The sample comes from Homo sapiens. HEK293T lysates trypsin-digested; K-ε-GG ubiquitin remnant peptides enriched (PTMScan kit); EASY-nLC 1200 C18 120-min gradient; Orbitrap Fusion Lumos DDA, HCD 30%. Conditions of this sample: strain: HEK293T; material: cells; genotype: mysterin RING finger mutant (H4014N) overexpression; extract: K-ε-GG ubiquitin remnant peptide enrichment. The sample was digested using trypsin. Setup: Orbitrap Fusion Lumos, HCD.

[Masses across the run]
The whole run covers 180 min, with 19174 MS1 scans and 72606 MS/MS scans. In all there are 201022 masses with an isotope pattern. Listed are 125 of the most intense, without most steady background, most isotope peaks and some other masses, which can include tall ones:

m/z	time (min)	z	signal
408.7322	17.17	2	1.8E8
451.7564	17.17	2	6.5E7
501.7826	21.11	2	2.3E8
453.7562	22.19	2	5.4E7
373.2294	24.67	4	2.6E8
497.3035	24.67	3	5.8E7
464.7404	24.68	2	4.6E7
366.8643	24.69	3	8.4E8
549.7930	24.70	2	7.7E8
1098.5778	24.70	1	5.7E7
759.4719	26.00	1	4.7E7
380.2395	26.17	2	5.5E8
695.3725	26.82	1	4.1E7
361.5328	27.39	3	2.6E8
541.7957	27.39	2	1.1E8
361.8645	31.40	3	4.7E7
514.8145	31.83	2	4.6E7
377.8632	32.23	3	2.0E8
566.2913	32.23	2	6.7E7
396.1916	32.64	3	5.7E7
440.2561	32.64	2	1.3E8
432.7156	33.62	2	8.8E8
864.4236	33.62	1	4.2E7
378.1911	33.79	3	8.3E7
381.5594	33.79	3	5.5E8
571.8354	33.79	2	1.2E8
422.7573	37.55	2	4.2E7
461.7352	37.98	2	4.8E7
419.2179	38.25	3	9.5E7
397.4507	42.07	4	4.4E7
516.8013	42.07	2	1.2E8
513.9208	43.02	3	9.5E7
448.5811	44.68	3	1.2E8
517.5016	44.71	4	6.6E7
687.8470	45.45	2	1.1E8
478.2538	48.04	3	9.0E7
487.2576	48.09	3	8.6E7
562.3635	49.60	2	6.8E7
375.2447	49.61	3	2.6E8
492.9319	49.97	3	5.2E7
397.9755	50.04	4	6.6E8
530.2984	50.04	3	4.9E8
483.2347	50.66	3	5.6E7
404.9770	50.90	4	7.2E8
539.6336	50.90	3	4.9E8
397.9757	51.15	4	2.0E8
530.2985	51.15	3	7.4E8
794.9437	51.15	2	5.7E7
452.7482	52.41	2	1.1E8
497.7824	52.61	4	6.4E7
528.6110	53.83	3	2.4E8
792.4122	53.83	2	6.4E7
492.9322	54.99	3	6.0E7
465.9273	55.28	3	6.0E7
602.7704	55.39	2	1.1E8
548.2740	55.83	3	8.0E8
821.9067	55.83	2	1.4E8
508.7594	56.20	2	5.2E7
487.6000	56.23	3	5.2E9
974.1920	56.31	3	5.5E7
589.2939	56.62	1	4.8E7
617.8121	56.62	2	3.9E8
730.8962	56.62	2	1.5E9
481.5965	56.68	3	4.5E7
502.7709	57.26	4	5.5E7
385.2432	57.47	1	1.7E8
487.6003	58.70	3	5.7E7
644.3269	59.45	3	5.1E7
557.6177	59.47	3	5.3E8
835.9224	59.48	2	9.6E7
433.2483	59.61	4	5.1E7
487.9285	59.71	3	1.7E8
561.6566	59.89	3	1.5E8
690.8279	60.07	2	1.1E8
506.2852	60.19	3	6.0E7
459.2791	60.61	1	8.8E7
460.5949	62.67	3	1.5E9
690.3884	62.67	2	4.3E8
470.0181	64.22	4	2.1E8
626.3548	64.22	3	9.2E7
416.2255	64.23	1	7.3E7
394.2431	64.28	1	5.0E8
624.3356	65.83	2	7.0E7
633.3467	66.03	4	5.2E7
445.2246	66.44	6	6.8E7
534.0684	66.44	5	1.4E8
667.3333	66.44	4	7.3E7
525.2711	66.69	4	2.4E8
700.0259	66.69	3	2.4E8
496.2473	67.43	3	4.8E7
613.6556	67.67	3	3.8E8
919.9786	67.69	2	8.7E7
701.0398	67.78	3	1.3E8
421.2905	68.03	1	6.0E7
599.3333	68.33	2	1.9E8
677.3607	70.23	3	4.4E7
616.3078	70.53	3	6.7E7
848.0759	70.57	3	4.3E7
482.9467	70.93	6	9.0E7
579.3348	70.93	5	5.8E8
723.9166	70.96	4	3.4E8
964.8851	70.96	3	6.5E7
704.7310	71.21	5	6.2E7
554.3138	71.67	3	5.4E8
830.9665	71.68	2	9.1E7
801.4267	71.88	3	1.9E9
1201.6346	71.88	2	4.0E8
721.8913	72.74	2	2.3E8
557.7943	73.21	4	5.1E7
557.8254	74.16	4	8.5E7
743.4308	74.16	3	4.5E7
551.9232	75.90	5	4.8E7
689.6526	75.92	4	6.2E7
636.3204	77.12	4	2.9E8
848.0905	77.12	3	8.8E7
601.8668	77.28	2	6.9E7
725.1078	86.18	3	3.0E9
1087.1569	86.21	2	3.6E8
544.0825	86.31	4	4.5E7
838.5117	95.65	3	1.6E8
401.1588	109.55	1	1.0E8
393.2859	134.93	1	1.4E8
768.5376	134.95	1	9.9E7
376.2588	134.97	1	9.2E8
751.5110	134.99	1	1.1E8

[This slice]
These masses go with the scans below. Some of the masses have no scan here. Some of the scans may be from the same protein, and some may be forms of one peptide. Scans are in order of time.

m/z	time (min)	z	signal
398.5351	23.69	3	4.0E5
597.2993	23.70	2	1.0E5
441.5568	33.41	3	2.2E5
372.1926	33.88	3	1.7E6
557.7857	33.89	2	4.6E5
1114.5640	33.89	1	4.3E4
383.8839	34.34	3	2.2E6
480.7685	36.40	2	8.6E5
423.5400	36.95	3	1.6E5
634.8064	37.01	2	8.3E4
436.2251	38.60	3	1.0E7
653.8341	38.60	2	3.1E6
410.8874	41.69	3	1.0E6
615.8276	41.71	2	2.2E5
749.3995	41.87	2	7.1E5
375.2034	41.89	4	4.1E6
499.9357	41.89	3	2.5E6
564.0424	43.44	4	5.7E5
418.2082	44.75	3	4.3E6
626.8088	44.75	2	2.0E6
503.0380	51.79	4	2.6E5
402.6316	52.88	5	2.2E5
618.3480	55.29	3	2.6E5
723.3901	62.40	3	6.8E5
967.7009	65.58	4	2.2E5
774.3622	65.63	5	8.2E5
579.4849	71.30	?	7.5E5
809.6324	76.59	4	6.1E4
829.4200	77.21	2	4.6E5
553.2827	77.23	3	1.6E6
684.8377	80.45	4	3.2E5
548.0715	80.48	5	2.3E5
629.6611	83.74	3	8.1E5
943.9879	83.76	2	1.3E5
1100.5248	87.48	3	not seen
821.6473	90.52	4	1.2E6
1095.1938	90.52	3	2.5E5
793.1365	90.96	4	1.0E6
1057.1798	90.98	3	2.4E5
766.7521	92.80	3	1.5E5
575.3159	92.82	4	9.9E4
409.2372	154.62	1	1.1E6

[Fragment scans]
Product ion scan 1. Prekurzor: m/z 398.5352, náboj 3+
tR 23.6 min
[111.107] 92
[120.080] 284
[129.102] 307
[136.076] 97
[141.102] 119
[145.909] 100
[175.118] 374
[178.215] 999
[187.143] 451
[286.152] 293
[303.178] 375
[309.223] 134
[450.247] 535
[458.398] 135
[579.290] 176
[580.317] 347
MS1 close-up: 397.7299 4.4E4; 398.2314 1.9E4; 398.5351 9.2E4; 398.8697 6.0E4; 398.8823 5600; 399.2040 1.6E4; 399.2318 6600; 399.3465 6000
Candidate: KK[GG]DEEFQR [90%]; or K[GG]KDEEFQR [5%]
Source protein: Putative divalent cation/proton antiporter TMEM165 (TMEM165, Q9HC07)
Annotated peaks, assuming the first:
120.080,F immonium
175.118,y(1)
286.152,y(2)-NH3
303.178,y(2)
450.247,y(3)
579.290,y(4)

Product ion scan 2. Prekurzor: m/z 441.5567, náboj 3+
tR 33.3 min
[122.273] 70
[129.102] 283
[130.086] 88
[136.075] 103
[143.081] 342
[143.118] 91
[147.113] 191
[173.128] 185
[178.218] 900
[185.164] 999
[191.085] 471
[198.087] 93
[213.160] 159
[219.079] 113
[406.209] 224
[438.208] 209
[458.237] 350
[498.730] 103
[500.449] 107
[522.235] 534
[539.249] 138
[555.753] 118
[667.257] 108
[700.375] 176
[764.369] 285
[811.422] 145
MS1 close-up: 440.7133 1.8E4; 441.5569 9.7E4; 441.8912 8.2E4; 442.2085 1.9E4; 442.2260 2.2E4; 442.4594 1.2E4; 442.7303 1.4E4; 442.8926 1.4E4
Candidate: VISMQK[GG]GGNM[Oxidation]K [99%]
Source protein: Creatine kinase B-type (CKB, P12277)
Annotated peaks:
129.102,y(1)-H2O
130.086,y(1)-NH3
147.113,y(1)
185.164,a(2)
191.085,int SM-CO
213.160,b(2)
219.079,int SM
438.208,y(7)-NH3++
458.237,b(8)++
522.235,y(5)
555.753,y(9)++
700.375,y(6)-CH4SO
764.369,y(6)

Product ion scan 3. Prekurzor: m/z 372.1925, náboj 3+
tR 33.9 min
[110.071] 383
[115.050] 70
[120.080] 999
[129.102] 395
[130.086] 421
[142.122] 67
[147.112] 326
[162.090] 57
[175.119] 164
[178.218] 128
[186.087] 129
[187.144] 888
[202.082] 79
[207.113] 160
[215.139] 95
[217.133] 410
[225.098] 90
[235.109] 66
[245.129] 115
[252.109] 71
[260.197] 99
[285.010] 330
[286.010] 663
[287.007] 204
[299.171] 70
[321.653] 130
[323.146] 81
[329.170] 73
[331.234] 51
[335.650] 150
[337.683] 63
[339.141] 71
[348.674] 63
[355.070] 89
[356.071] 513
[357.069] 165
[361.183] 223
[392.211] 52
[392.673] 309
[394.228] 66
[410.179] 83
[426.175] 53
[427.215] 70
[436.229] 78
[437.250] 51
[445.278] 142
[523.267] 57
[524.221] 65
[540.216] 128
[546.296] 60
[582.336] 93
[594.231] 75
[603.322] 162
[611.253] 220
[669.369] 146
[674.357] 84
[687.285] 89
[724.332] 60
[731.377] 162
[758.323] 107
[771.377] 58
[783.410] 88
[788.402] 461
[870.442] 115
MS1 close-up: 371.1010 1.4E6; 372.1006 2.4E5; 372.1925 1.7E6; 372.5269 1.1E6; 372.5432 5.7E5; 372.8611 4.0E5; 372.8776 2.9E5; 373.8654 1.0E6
Candidate: PFSNSHNALK [99%]
Source protein: Creatine kinase B-type (CKB, P12277)
Annotated peaks:
110.071,H immonium
120.080,F immonium
129.102,y(1)-H2O
130.086,y(1)-NH3
147.112,y(1)
217.133,a(2)
245.129,b(2)
260.197,y(2)
299.171,int NAL
323.146,int HNA
331.234,y(3)
335.650,b(6)++
339.141,int NSH
392.211,y(7)++
392.673,b(7)++
410.179,int SHNA
426.175,int SNSH
427.215,y(8)-NH3++
436.229,int HNAL
445.278,y(4)
582.336,y(5)
669.369,y(6)
783.410,y(7)
870.442,y(8)

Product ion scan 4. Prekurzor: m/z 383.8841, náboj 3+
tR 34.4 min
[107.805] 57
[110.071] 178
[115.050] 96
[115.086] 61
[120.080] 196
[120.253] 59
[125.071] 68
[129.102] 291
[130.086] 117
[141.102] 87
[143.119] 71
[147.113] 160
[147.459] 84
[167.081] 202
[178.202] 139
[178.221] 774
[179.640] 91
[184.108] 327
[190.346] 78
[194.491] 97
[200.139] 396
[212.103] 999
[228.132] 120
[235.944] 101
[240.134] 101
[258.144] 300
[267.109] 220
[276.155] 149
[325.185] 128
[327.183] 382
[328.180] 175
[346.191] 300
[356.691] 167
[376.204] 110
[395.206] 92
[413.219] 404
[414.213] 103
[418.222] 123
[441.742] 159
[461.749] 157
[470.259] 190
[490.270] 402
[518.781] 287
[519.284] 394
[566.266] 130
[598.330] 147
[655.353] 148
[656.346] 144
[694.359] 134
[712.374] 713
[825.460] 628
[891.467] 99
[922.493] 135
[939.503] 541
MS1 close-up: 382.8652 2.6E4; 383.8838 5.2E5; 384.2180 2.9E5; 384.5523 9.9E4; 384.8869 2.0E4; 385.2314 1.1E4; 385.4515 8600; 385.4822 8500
Candidate: LPNLGK[GG]HEK [99%]
Source protein: Creatine kinase B-type (CKB, P12277)
Annotated peaks:
110.071,H immonium
129.102,y(1)-H2O
130.086,y(1)-NH3
147.113,y(1)
258.144,y(2)-H2O
276.155,y(2)
325.185,b(3)
328.180,y(4)++
346.191,y(8)+++
356.691,y(5)++
395.206,y(3)-H2O
413.219,y(3)
470.259,y(7)++
518.781,y(8)++
566.266,int GK[GG]HE
655.353,y(4)
694.359,y(5)-H2O
712.374,y(5)
825.460,y(6)
939.503,y(7)

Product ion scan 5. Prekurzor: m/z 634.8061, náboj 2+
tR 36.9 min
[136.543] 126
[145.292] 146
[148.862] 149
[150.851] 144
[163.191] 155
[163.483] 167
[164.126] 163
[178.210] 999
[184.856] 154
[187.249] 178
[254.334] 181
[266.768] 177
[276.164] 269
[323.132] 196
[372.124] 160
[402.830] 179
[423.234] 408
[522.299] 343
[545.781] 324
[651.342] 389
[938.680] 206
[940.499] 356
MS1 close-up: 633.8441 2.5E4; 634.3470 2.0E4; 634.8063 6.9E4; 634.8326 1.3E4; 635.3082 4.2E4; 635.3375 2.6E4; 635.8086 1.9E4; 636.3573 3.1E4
Candidate: GGNM[Oxidation]K[GG]EVFTR [90%]
Source protein: Creatine kinase B-type (CKB, P12277)
Annotated peaks:
276.164,y(2)
423.234,y(3)
522.299,y(4)
651.342,y(5)

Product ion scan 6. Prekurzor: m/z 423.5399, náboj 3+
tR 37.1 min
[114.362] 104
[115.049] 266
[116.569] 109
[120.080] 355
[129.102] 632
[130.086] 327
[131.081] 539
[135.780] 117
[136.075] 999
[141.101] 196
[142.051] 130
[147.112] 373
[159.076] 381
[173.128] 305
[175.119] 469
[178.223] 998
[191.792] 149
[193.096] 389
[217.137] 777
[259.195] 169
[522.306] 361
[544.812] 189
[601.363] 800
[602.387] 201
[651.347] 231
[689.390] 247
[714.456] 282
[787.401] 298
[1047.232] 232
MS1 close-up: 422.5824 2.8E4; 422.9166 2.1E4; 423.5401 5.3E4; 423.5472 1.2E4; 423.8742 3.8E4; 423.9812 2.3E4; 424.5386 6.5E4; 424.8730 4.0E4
Candidate: GGNM[Oxidation]K[GG]EVFTR [90%]
Source protein: Creatine kinase B-type (CKB, P12277)
Annotated peaks:
115.049,b(2)
120.080,F immonium
175.119,y(1)
522.306,y(4)
651.347,y(5)

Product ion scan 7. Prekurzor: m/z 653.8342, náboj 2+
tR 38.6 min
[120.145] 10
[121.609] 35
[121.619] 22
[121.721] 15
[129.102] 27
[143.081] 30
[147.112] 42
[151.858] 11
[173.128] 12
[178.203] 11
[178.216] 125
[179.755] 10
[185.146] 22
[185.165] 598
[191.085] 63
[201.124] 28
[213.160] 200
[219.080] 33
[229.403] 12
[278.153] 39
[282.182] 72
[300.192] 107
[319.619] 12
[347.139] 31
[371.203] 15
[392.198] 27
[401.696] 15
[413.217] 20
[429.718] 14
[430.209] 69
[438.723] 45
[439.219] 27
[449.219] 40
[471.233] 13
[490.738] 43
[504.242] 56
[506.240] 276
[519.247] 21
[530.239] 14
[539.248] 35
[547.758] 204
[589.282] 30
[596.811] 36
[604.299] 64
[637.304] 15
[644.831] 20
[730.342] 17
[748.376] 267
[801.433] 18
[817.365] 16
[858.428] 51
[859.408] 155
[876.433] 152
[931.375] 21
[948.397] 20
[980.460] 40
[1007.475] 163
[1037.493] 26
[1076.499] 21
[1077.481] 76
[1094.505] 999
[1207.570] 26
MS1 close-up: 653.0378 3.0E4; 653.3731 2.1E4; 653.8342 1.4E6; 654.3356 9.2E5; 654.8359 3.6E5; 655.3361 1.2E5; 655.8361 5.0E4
Compared with scan 2, this peptide measures about 15.99 Da lighter. Recurring here: scan 2's b(2) and y(1). Moved by the same mass, divided by the ion's charge: scan 2's y(5) to 506.240, y(6) to 748.376, y(9)++ to 547.758.
Candidate: VISMQK[GG]GGNMK [99%]
Source protein: Creatine kinase B-type (CKB, P12277)
Annotated peaks:
129.102,y(1)-H2O
147.112,y(1)
173.128,int IS-CO
185.165,a(2)
191.085,int SM-CO
201.124,int IS
213.160,b(2)
219.080,int SM
278.153,y(2)
282.182,b(3)-H2O
300.192,b(3)
347.139,int SMQ
371.203,int QK[GG]
392.198,y(3)
413.217,b(4)-H2O
430.209,y(7)-NH3++
438.723,y(7)++
449.219,y(4)
471.233,int K[GG]GGN
504.242,y(8)++
506.240,y(5)
539.248,y(9)-NH3++
547.758,y(9)++
604.299,y(10)++
644.831,p-H2O++
748.376,y(6)
801.433,b(6)
859.408,y(7)-NH3
876.433,y(7)
1007.475,y(8)
1076.499,y(9)-H2O
1077.481,y(9)-NH3
1094.505,y(9)

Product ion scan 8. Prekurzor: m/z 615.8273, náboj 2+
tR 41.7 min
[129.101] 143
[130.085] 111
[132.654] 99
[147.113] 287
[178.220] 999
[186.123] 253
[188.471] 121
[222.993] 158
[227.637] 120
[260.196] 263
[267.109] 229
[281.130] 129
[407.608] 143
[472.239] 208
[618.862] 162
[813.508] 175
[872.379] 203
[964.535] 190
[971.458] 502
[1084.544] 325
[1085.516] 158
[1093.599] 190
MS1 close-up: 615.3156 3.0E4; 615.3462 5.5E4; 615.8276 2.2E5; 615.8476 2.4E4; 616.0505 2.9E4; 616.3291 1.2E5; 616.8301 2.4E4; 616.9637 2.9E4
Candidate: HEK[GG]FSEVLK [99%]
Source protein: Creatine kinase B-type (CKB, P12277)
Annotated peaks:
129.101,y(1)-H2O
130.085,y(1)-NH3
147.113,y(1)
260.196,y(2)
267.109,b(2)
872.379,b(6)
964.535,y(7)
971.458,b(7)
1084.544,b(8)
1093.599,y(8)

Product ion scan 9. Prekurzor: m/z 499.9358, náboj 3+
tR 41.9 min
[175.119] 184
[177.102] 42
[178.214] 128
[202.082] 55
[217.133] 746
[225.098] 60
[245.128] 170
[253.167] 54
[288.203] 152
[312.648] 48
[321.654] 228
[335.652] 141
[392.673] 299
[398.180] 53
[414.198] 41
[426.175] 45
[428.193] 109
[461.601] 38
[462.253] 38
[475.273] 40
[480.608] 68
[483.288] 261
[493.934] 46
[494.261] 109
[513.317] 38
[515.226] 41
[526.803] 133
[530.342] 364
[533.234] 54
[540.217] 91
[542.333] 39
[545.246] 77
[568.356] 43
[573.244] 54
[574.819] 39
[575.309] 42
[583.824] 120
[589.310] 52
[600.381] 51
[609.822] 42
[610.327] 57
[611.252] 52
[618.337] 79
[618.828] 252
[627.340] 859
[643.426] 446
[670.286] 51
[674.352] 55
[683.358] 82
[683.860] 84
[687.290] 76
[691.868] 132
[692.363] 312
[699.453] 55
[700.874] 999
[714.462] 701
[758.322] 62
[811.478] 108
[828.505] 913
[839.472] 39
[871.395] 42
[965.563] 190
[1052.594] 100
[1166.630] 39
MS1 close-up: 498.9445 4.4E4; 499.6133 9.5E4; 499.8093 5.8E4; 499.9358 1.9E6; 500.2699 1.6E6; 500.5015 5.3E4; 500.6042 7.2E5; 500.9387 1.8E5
Against scan 3, this peptide measures about 383.23 Da heavier. The peaks in common include scan 3's b(2), b(6)++ and b(7)++. Shifted by that mass: that scan's y(1) to 530.342 (y(3) here), y(2) to 643.426 (y(4) here), y(3) to 714.462 (y(5) here), y(4) to 828.505 (y(6) here), y(5) to 965.563 (y(7) here).
Candidate: PFSNSHNALK[GG]LR [99%]
Source protein: Creatine kinase B-type (CKB, P12277)
Annotated peaks:
175.119,y(1)
202.082,int SN
217.133,a(2)
225.098,int SH
245.128,b(2)
288.203,y(2)
335.652,b(6)++
392.673,b(7)++
426.175,int SNSH
428.193,b(8)++
483.288,y(7)++
493.934,p-H2O+++
494.261,p-NH3+++
513.317,y(3)-NH3
515.226,b(5)-H2O
526.803,y(8)++
530.342,y(3)
533.234,b(5)
574.819,y(9)-H2O++
575.309,y(9)-NH3++
583.824,y(9)++
618.337,y(10)-H2O++
618.828,y(10)-NH3++
627.340,y(10)++
643.426,y(4)
691.868,y(11)-H2O++
692.363,y(11)-NH3++
700.874,y(11)++
714.462,y(5)
811.478,y(6)-NH3
828.505,y(6)
965.563,y(7)
1052.594,y(8)
1166.630,y(9)

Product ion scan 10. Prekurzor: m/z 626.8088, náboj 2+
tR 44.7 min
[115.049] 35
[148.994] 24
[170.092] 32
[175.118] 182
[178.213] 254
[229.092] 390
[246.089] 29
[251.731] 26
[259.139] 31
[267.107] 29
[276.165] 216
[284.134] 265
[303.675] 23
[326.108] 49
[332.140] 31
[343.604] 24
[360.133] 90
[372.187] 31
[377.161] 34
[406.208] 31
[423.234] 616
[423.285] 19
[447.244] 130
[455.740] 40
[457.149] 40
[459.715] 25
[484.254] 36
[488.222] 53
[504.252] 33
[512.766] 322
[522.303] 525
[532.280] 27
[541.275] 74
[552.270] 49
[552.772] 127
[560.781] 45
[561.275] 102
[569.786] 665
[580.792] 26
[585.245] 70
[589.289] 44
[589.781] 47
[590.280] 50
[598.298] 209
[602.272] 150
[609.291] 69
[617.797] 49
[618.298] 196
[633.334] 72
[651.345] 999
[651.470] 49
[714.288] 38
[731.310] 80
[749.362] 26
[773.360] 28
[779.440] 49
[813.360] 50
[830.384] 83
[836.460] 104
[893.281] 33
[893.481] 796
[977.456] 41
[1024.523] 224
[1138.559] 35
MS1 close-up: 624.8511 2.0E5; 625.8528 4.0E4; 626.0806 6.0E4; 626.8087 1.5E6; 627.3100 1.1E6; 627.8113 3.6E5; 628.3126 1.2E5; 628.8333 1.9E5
Relative to scan 5, this peptide measures about 15.99 Da lighter. Recurring here: scan 5's y(2), y(3), y(4) and y(5).
Candidate: GGNMK[GG]EVFTR [99%]
Source protein: Creatine kinase B-type (CKB, P12277)
Annotated peaks:
115.049,b(2)
175.118,y(1)
229.092,b(3)
246.089,int NM
259.139,y(2)-NH3
276.165,y(2)
332.140,a(4)
360.133,b(4)
372.187,int K[GG]E
406.208,y(3)-NH3
423.234,y(3)
447.244,y(6)++
504.252,y(7)-NH3++
512.766,y(7)++
522.303,y(4)
560.781,y(8)-H2O++
561.275,y(8)-NH3++
569.786,y(8)++
585.245,b(5)-NH3
589.289,y(9)-H2O++
589.781,y(9)-NH3++
590.280,y(9)-NH3++ isotope
598.298,y(9)++
602.272,b(5)
617.797,p-H2O++
618.298,p-NH3++
633.334,y(5)-H2O
651.345,y(5)
714.288,b(6)-NH3
731.310,b(6)
813.360,b(7)-NH3
830.384,b(7)
893.481,y(6)
977.456,b(8)
1024.523,y(7)
1138.559,y(8)

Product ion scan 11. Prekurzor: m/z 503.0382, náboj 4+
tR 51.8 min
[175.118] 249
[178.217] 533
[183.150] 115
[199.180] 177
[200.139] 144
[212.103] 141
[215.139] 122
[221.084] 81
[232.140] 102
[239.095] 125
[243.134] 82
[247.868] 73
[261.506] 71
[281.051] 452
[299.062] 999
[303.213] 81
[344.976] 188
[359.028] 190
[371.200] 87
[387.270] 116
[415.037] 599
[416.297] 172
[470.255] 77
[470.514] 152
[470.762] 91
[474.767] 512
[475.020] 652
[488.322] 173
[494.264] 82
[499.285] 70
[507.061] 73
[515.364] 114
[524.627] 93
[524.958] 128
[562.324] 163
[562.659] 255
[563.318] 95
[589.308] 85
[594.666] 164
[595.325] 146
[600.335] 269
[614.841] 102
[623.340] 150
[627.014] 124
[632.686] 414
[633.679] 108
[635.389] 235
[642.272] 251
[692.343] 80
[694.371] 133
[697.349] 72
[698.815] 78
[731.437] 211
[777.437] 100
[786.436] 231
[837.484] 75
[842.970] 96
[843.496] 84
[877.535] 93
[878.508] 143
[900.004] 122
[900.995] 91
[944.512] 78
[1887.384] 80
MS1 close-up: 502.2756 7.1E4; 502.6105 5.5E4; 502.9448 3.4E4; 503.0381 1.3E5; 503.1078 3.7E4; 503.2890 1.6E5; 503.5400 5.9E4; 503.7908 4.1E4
Against scan 4, this peptide measures about 859.49 Da heavier. Shifted by that mass, divided by the ion's charge: scan 4's y(5)++ to 786.436 (y(12)++ here), y(7)++ to 900.004 (y(14)++ here), y(8)+++ to 632.686 (y(15)+++ here).
Candidate: LPNLGK[GG]HEKFSEVLKR [60%]; or LPNLGKHEK[GG]FSEVLKR [35%]
Source protein: Creatine kinase B-type (CKB, P12277)
Annotated peaks, assuming the first:
175.118,y(1)
183.150,a(2)
200.139,y(3)-NH3++
303.213,y(2)
416.297,y(3)
474.767,y(15)++++
475.020,y(15)++++ isotope
515.364,y(4)
524.627,y(12)+++
524.958,y(12)+++ isotope
562.324,y(13)+++
562.659,y(13)+++ isotope
600.335,y(14)+++
632.686,y(15)+++
731.437,y(6)
777.437,y(12)-H2O++
786.436,y(12)++
842.970,y(13)++
878.508,y(7)
900.004,y(14)++

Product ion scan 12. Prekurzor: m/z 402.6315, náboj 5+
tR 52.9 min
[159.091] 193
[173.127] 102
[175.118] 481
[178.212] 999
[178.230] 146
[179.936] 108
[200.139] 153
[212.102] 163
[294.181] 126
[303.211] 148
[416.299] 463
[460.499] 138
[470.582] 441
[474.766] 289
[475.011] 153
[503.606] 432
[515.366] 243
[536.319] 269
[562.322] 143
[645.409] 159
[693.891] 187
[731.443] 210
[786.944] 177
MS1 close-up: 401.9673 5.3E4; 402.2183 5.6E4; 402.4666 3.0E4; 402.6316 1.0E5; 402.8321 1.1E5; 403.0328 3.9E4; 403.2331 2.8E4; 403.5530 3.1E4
Candidate: LPNLGKHEK[GG]FSEVLKR [55%]; or LPNLGK[GG]HEKFSEVLKR [35%]
Source protein: Creatine kinase B-type (CKB, P12277)
Annotated peaks, assuming the first:
175.118,y(1)
200.139,y(3)-NH3++
303.211,y(2)
416.299,y(3)
515.366,y(4)
562.322,y(13)+++
731.443,y(6)

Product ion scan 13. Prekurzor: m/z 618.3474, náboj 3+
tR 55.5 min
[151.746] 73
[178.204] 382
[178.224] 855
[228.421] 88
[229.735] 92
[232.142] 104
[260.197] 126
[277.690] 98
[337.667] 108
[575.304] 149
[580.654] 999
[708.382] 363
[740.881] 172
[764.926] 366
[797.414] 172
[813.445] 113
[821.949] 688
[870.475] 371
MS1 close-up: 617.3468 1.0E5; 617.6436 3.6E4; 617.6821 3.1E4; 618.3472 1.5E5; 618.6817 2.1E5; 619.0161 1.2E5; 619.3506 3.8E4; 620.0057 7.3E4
Against scan 4, this peptide measures about 703.39 Da heavier. Moved by the same mass, divided by the ion's charge: that scan's y(5)++ to 708.382 (y(11)++ here), y(7)++ to 821.949 (y(13)++ here), y(8)++ to 870.475 (y(14)++ here), y(8)+++ to 580.654 (y(14)+++ here).
Candidate: LPNLGK[GG]HEKFSEVLK [60%]; or LPNLGKHEK[GG]FSEVLK [25%]; or LPNLGKHEKFSEVLK[GG] [5%]
Source protein: Creatine kinase B-type (CKB, P12277)
Annotated peaks, assuming the first:
260.197,y(2)
580.654,y(14)+++
708.382,y(11)++
764.926,y(12)++
797.414,b(13)++
813.445,y(13)-NH3++
821.949,y(13)++
870.475,y(14)++

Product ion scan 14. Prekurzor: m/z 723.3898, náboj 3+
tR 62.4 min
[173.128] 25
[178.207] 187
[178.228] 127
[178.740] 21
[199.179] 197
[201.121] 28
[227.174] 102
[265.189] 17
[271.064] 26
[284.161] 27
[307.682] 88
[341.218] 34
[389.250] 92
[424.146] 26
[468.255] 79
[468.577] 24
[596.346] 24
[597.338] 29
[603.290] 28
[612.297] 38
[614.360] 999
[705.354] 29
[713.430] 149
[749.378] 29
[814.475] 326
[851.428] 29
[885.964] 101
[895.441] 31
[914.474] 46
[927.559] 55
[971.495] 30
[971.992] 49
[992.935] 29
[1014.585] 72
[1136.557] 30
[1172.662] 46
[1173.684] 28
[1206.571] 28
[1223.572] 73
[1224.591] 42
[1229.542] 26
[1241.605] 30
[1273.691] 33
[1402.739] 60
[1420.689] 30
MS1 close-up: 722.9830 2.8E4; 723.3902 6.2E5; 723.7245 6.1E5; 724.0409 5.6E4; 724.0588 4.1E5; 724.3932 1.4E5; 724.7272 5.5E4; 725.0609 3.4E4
Candidate: LLNGPGDVETGTSITVPQK[GG]K [99%]
Source protein: Putative divalent cation/proton antiporter TMEM165 (TMEM165, Q9HC07)
Annotated peaks:
173.128,int SI-CO
199.179,a(2)
201.121,int SI
227.174,b(2)
307.682,y(4)++
341.218,b(3)
389.250,y(2)
468.255,int PQK[GG]
596.346,y(4)-H2O
597.338,y(4)-NH3
614.360,y(4)
713.430,y(5)
749.378,b(8)-NH3
814.475,y(6)
885.964,y(16)++
895.441,b(9)
914.474,y(17)++
927.559,y(7)
971.495,y(18)++
971.992,y(18)++ isotope
1014.585,y(8)
1136.557,b(12)-H2O
1172.662,y(10)
1223.572,b(13)-H2O
1241.605,b(13)
1273.691,y(11)
1402.739,y(12)

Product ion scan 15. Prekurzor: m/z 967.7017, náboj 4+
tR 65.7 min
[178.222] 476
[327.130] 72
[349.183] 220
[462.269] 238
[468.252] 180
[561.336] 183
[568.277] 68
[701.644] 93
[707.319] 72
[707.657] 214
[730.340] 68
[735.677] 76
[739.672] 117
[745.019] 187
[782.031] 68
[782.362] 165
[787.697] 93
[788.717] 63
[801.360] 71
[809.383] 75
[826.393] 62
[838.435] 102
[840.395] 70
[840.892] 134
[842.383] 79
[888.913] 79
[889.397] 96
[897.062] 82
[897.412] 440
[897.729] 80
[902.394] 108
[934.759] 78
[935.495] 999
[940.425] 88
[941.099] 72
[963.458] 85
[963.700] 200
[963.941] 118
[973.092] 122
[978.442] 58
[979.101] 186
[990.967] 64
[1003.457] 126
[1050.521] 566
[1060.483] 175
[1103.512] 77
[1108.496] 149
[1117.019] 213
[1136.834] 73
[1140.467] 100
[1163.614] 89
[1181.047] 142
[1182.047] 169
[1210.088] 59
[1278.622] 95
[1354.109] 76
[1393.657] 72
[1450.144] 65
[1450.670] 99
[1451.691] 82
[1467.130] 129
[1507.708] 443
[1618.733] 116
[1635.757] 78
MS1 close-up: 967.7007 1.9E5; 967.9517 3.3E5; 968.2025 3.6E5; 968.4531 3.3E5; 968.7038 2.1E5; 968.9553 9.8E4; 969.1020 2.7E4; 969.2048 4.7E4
Candidate: HGGYKPSDEHK[GG]TDLNPDNLQGGDDLDPNYVLSSR [98%]
Source protein: Creatine kinase B-type (CKB, P12277)
Annotated peaks:
327.130,int NPD
349.183,y(3)
462.269,y(4)
468.252,y(8)++
561.336,y(5)
568.277,int PDNLQ
707.319,b(18)+++
745.019,b(19)+++
787.697,b(20)+++
809.383,y(15)-H2O++
838.435,y(7)
840.395,b(14)++
840.892,b(14)++ isotope
842.383,b(8)
888.913,b(15)-NH3++
897.412,b(15)++
902.394,b(24)+++
935.495,y(8)
963.458,p-NH3++++
978.442,b(26)+++
1003.457,b(17)++
1050.521,y(9)
1060.483,b(18)++
1108.496,b(10)
1117.019,b(19)++
1163.614,y(10)
1181.047,b(20)++
1278.622,y(11)
1393.657,y(12)
1450.670,y(13)
1451.691,b(12)
1467.130,b(26)++
1507.708,y(14)
1618.733,y(15)-NH3
1635.757,y(15)

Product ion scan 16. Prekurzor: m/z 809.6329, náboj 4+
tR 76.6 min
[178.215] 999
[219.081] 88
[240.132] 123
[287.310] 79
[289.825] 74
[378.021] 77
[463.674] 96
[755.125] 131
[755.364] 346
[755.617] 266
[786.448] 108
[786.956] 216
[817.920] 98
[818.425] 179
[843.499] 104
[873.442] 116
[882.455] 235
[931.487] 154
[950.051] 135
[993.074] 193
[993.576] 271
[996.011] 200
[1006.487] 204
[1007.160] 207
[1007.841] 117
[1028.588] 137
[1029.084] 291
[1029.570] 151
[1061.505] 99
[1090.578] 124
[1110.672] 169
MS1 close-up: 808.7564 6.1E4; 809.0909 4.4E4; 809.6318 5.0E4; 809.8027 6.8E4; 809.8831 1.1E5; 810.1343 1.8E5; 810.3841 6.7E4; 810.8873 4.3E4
Candidate: MSPDEGQEELEEVQAELKK[GG]KDEEFQR [20%]; or MSPDEGQEELEEVQAELK[GG]KKDEEFQR [20%]; or MSPDEGQEELEEVQAELKKK[GG]DEEFQR [20%]; or something unlisted [40%]
Source protein: Putative divalent cation/proton antiporter TMEM165 (TMEM165, Q9HC07), if the peptide is right
Annotated peaks, assuming the first:
219.081,b(2)
817.920,y(12)++
818.425,y(12)++ isotope
873.442,y(13)-NH3++
931.487,y(14)++
996.011,y(15)++
1006.487,y(24)+++

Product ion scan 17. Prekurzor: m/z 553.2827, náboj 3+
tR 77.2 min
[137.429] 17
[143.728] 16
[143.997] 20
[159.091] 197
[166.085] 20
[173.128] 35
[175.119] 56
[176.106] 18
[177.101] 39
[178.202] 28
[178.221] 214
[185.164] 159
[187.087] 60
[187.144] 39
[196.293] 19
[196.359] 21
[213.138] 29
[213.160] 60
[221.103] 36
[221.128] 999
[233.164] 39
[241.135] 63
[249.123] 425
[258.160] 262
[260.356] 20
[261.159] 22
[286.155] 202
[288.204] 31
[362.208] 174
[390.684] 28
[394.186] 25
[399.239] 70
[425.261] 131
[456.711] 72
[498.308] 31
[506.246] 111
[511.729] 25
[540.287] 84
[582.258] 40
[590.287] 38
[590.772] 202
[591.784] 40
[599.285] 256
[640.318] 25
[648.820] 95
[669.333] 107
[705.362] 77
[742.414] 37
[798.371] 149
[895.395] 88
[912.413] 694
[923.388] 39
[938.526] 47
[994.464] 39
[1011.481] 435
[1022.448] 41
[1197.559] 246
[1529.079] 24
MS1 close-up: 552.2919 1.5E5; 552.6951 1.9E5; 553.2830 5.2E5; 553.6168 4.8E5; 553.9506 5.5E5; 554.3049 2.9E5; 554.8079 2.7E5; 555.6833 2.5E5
Candidate: TFLVWVNEEDHLR [99%]
Source protein: Creatine kinase B-type (CKB, P12277)
Annotated peaks:
159.091,W immonium
175.119,y(1)
185.164,int LV-CO
213.138,y(3)++
213.160,int LV
221.128,a(2)
233.164,int FL-CO
249.123,b(2)
258.160,int VW-CO
261.159,int FL
286.155,int VW
288.204,y(2)
362.208,b(3)
390.684,y(6)-H2O++
399.239,int LVW
425.261,y(3)
456.711,y(7)++
498.308,int LVWV
506.246,y(8)++
540.287,y(4)
590.287,y(9)-H2O++
590.772,y(9)-NH3++
599.285,y(9)++
648.820,y(10)++
669.333,y(5)
705.362,y(11)++
798.371,y(6)
895.395,y(7)-NH3
912.413,y(7)
994.464,y(8)-NH3
1011.481,y(8)
1197.559,y(9)

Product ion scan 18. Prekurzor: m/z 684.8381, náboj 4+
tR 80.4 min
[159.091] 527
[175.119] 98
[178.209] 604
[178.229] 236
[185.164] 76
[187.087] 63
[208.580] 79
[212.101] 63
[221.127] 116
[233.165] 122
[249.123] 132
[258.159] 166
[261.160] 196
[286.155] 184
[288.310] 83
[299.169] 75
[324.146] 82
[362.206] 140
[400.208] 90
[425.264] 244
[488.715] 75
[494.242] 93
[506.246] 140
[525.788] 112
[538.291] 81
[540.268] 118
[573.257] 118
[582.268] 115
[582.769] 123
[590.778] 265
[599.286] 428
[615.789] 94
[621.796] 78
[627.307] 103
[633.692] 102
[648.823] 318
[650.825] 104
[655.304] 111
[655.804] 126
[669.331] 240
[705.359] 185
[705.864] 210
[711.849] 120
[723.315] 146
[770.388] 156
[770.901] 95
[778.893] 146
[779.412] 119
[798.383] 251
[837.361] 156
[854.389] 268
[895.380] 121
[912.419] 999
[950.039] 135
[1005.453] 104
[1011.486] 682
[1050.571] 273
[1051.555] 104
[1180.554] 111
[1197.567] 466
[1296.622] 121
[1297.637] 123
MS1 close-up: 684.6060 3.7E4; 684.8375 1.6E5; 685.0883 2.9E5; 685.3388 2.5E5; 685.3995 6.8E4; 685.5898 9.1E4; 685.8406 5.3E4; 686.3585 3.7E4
Compared with scan 17, the neutral mass is about 1078.50 Da heavier. Shared peaks include that scan's y(6), y(7), y(8), y(8)++, y(9), y(9)++, y(10)++ and y(11)++.
Candidate: GIWHNDNK[GG]TFLVWVNEEDHLR [99%]
Source protein: Creatine kinase B-type (CKB, P12277)
Annotated peaks:
159.091,W immonium
175.119,y(1)
221.127,int TF-CO
233.165,int FL-CO
249.123,int TF
258.159,int VW-CO
261.160,int FL
286.155,int VW
324.146,int WH
362.206,int TFL
425.264,y(3)
494.242,b(4)
506.246,y(8)++
582.268,b(9)-NH3++
582.769,b(9)-NH3++ isotope
590.778,b(9)++
599.286,y(9)++
648.823,y(10)++
655.304,b(10)-H2O++
655.804,b(10)-NH3++
669.331,y(5)
705.359,y(11)++
705.864,y(11)++ isotope
711.849,b(11)-H2O++
723.315,b(6)
770.388,b(12)++
778.893,y(12)++
798.383,y(6)
837.361,b(7)
895.380,y(7)-NH3
912.419,y(7)
1011.486,y(8)
1180.554,b(9)
1197.567,y(9)
1296.622,y(10)

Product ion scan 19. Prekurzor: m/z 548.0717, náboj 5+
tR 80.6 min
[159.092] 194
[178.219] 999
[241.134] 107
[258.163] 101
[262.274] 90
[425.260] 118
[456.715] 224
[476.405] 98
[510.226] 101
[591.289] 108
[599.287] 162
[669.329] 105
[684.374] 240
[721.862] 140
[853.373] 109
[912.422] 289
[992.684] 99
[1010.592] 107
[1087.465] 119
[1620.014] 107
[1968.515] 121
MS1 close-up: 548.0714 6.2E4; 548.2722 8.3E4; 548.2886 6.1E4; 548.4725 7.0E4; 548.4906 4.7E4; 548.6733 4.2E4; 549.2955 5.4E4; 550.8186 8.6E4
Same neutral mass as scan 18, at another charge and at about the same time. Shared peaks include that scan's y(3), y(5), y(7) and y(9)++.
Candidate: GIWHNDNK[GG]TFLVWVNEEDHLR [60%]; or something unlisted [40%]
Source protein: Creatine kinase B-type (CKB, P12277), if the peptide is right
Annotated peaks:
159.092,W immonium
425.260,y(3)
456.715,y(7)++
599.287,y(9)++
669.329,y(5)
912.422,y(7)

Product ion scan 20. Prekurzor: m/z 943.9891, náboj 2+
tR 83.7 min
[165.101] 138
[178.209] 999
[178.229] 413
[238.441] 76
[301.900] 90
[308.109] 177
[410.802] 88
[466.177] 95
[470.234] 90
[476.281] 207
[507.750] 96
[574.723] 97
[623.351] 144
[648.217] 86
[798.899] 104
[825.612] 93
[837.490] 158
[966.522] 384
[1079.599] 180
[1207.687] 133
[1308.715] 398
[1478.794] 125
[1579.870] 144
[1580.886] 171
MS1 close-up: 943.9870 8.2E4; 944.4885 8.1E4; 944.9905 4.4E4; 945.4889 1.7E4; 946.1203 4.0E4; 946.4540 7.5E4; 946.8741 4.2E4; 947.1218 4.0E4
Candidate: FC[Carbamidomethyl]TGLTQIETLFK[GG]SK [95%]
Source protein: Creatine kinase B-type (CKB, P12277)
Annotated peaks:
308.109,b(2)
466.177,b(4)
476.281,y(3)
623.351,y(4)
837.490,y(6)
966.522,y(7)
1079.599,y(8)
1207.687,y(9)
1308.715,y(10)
1478.794,y(12)
1579.870,y(13)
1580.886,y(13) isotope

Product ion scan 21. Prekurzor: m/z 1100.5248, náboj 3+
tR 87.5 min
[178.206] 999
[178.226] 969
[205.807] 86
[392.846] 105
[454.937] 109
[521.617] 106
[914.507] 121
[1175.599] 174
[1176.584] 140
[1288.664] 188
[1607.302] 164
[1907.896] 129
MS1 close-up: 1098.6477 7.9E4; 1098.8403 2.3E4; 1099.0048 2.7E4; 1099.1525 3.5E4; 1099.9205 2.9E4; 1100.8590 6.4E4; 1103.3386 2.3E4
Candidate: SK[GG]DYEFM[Oxidation]WNPHLGYILTC[Carbamidomethyl]PSNLGTGLR [60%]; or something unlisted [40%]
Source protein: Creatine kinase B-type (CKB, P12277), if the peptide is right
Annotated peaks:
914.507,y(9)
1175.599,y(11)
1288.664,y(12)

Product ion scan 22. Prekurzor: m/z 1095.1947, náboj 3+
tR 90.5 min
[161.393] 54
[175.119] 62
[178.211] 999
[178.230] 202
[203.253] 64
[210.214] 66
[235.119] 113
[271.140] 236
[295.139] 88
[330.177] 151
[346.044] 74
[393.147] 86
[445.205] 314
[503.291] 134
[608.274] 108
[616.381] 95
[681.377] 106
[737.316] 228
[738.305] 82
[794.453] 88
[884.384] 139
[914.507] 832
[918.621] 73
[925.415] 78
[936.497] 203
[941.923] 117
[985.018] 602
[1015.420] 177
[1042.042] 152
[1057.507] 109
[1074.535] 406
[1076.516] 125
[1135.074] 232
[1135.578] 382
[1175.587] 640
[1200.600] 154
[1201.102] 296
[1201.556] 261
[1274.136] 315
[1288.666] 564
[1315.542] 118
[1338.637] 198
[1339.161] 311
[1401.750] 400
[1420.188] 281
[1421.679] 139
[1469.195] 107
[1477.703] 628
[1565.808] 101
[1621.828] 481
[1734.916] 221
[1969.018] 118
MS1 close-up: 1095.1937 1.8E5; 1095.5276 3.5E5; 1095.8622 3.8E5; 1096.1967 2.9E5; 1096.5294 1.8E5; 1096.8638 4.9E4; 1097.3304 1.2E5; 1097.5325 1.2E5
Candidate: SK[GG]DYEFMWNPHLGYILTC[Carbamidomethyl]PSNLGTGLR [99%]
Source protein: Creatine kinase B-type (CKB, P12277)
Annotated peaks:
175.119,y(1)
235.119,int PH
330.177,b(2)
445.205,b(3)
503.291,y(5)
608.274,b(4)
616.381,y(6)
681.377,int PHLGYI
737.316,b(5)
884.384,b(6)
914.507,y(9)
936.497,y(17)++
941.923,b(14)++
985.018,y(18)++
1015.420,b(7)
1042.042,y(19)++
1057.507,y(10)-NH3
1074.535,y(10)
1135.074,y(20)++
1135.578,y(20)++ isotope
1175.587,y(11)
1200.600,y(21)++
1201.102,y(21)++ isotope
1274.136,y(22)++
1288.666,y(12)
1315.542,b(9)
1401.750,y(13)
1420.188,y(24)++
1469.195,y(25)-NH3++
1477.703,y(25)++
1621.828,y(15)
1734.916,y(16)
1969.018,y(18)

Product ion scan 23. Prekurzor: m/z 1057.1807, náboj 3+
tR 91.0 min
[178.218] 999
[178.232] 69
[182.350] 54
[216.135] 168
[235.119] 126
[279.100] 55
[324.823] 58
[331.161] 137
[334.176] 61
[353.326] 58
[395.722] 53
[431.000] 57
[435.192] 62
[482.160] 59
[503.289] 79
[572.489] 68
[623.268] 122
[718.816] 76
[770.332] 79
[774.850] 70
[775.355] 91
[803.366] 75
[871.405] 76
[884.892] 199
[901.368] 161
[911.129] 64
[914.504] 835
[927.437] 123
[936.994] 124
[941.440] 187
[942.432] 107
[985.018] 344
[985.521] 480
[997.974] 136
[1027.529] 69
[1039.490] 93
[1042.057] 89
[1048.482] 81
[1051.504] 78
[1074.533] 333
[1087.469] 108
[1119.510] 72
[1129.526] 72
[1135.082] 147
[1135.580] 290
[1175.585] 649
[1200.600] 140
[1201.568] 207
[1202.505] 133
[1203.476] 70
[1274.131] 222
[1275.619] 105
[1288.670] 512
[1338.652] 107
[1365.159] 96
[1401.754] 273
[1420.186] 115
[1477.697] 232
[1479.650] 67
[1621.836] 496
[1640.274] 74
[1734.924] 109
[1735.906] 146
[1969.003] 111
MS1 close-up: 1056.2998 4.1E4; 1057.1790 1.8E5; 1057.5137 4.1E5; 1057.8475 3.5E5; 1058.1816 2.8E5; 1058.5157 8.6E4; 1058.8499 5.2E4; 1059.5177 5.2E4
Compared with scan 22, this peptide measures about 114.04 Da lighter. Shared peaks include that scan's y(16), y(18), y(18)++, y(20)++, y(21)++, y(22)++, y(24)++ and y(25)++. Moved by the same mass: that scan's b(2) to 216.135, b(3) to 331.161, b(5) to 623.268, b(6) to 770.332, b(7) to 901.368.
Candidate: SKDYEFMWNPHLGYILTC[Carbamidomethyl]PSNLGTGLR [99%]
Source protein: Creatine kinase B-type (CKB, P12277)
Annotated peaks:
216.135,b(2)
235.119,int PH
331.161,b(3)
334.176,int LGY
503.289,y(5)
623.268,b(5)
770.332,b(6)
774.850,b(12)++
775.355,b(12)++ isotope
803.366,b(13)++
884.892,b(14)++
901.368,b(7)
914.504,y(9)
941.440,b(15)++
985.018,y(18)++
985.521,y(18)++ isotope
997.974,b(16)++
1039.490,b(17)-H2O++
1051.504,p-NH3+++
1074.533,y(10)
1087.469,b(8)
1119.510,b(18)-H2O++
1135.082,y(20)++
1135.580,y(20)++ isotope
1175.585,y(11)
1200.600,y(21)++
1274.131,y(22)++
1288.670,y(12)
1338.652,y(23)++
1401.754,y(13)
1420.186,y(24)++
1477.697,y(25)++
1621.836,y(15)
1734.924,y(16)
1969.003,y(18)

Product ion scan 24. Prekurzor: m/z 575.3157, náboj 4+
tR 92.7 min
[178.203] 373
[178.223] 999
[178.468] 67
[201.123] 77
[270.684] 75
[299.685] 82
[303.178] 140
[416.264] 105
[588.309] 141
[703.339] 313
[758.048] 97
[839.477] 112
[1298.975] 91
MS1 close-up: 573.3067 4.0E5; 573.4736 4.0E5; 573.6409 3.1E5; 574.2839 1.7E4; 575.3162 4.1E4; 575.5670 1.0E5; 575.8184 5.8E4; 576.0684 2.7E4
Candidate: RAIEK[GG]LAVEALSSLDGDLAGR [60%]; or something unlisted [40%]
Source protein: Creatine kinase B-type (CKB, P12277), if the peptide is right
Annotated peaks:
303.178,y(3)
416.264,y(4)
588.309,y(6)
703.339,y(7)

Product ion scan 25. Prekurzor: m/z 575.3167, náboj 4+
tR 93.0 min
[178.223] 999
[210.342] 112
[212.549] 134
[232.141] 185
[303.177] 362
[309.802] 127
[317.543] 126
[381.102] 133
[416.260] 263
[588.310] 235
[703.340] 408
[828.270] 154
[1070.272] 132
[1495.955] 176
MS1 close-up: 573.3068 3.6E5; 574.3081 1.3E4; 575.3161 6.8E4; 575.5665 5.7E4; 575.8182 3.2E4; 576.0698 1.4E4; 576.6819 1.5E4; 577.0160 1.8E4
Candidate: RAIEK[GG]LAVEALSSLDGDLAGR [90%]
Source protein: Creatine kinase B-type (CKB, P12277)
Annotated peaks:
232.141,y(2)
303.177,y(3)
416.260,y(4)
588.310,y(6)
703.340,y(7)

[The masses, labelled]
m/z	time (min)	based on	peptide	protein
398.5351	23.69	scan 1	KK[GG]DEEFQR (site uncertain)	TMEM165
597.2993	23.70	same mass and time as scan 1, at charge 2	KK[GG]DEEFQR (site uncertain)	TMEM165
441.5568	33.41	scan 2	VISMQK[GG]GGNM[Oxidation]K	CKB
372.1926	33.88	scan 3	PFSNSHNALK	CKB
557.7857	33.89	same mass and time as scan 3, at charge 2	PFSNSHNALK	CKB
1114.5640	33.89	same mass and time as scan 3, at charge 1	PFSNSHNALK	CKB
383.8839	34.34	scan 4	LPNLGK[GG]HEK	CKB
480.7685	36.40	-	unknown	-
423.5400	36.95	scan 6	GGNM[Oxidation]K[GG]EVFTR	CKB
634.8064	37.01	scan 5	GGNM[Oxidation]K[GG]EVFTR	CKB
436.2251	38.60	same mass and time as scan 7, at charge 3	VISMQK[GG]GGNMK	CKB
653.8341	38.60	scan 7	VISMQK[GG]GGNMK	CKB
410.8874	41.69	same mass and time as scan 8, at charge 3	HEK[GG]FSEVLK	CKB
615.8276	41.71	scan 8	HEK[GG]FSEVLK	CKB
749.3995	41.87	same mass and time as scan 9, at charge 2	PFSNSHNALK[GG]LR	CKB
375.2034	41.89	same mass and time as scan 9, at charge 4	PFSNSHNALK[GG]LR	CKB
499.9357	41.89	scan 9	PFSNSHNALK[GG]LR	CKB
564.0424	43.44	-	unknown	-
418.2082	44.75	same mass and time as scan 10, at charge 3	GGNMK[GG]EVFTR	CKB
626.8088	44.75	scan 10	GGNMK[GG]EVFTR	CKB
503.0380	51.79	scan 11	LPNLGK[GG]HEKFSEVLKR (site uncertain)	CKB
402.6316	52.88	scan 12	LPNLGKHEK[GG]FSEVLKR (site uncertain)	CKB
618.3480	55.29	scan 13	LPNLGK[GG]HEKFSEVLK (site uncertain)	CKB
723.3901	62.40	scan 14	LLNGPGDVETGTSITVPQK[GG]K	TMEM165
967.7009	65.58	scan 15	HGGYKPSDEHK[GG]TDLNPDNLQGGDDLDPNYVLSSR	CKB
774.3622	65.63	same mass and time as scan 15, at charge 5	HGGYKPSDEHK[GG]TDLNPDNLQGGDDLDPNYVLSSR	CKB
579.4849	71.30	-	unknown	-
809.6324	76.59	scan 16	MSPDEGQEELEEVQAELKK[GG]KDEEFQR (only a guess)	TMEM165, if the peptide is right
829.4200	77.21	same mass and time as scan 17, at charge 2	TFLVWVNEEDHLR	CKB
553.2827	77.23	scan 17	TFLVWVNEEDHLR	CKB
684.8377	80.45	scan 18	GIWHNDNK[GG]TFLVWVNEEDHLR	CKB
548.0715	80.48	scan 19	GIWHNDNK[GG]TFLVWVNEEDHLR (uncertain)	CKB, if the peptide is right
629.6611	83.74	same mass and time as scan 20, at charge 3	FC[Carbamidomethyl]TGLTQIETLFK[GG]SK	CKB
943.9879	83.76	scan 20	FC[Carbamidomethyl]TGLTQIETLFK[GG]SK	CKB
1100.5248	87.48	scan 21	SK[GG]DYEFM[Oxidation]WNPHLGYILTC[Carbamidomethyl]PSNLGTGLR (uncertain)	CKB, if the peptide is right
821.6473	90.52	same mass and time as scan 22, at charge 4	SK[GG]DYEFMWNPHLGYILTC[Carbamidomethyl]PSNLGTGLR	CKB
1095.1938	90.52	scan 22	SK[GG]DYEFMWNPHLGYILTC[Carbamidomethyl]PSNLGTGLR	CKB
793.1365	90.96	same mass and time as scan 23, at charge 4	SKDYEFMWNPHLGYILTC[Carbamidomethyl]PSNLGTGLR	CKB
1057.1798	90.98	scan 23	SKDYEFMWNPHLGYILTC[Carbamidomethyl]PSNLGTGLR	CKB
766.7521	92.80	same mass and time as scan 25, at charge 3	RAIEK[GG]LAVEALSSLDGDLAGR	CKB
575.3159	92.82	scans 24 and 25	RAIEK[GG]LAVEALSSLDGDLAGR	CKB
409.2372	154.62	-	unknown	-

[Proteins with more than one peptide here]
- Scans 1 and 14: 2 peptides of Putative divalent cation/proton antiporter TMEM165 (TMEM165, Q9HC07). These scans cover residues 199-206 and 209-228 of its 324 residues. Scan 16 may belong here too.
- Scans 2, 3, 4, 5, 6, 7, 8, 9, 10, 11, 12, 13, 15, 17, 18, 20, 22, 23 and 25: 14 peptides of Creatine kinase B-type (CKB, P12277). These scans cover residues 2-13, 97-130, 152-172, 216-292 and 299-314 of its 381 residues. Scans 19, 21 and 24 may belong here too.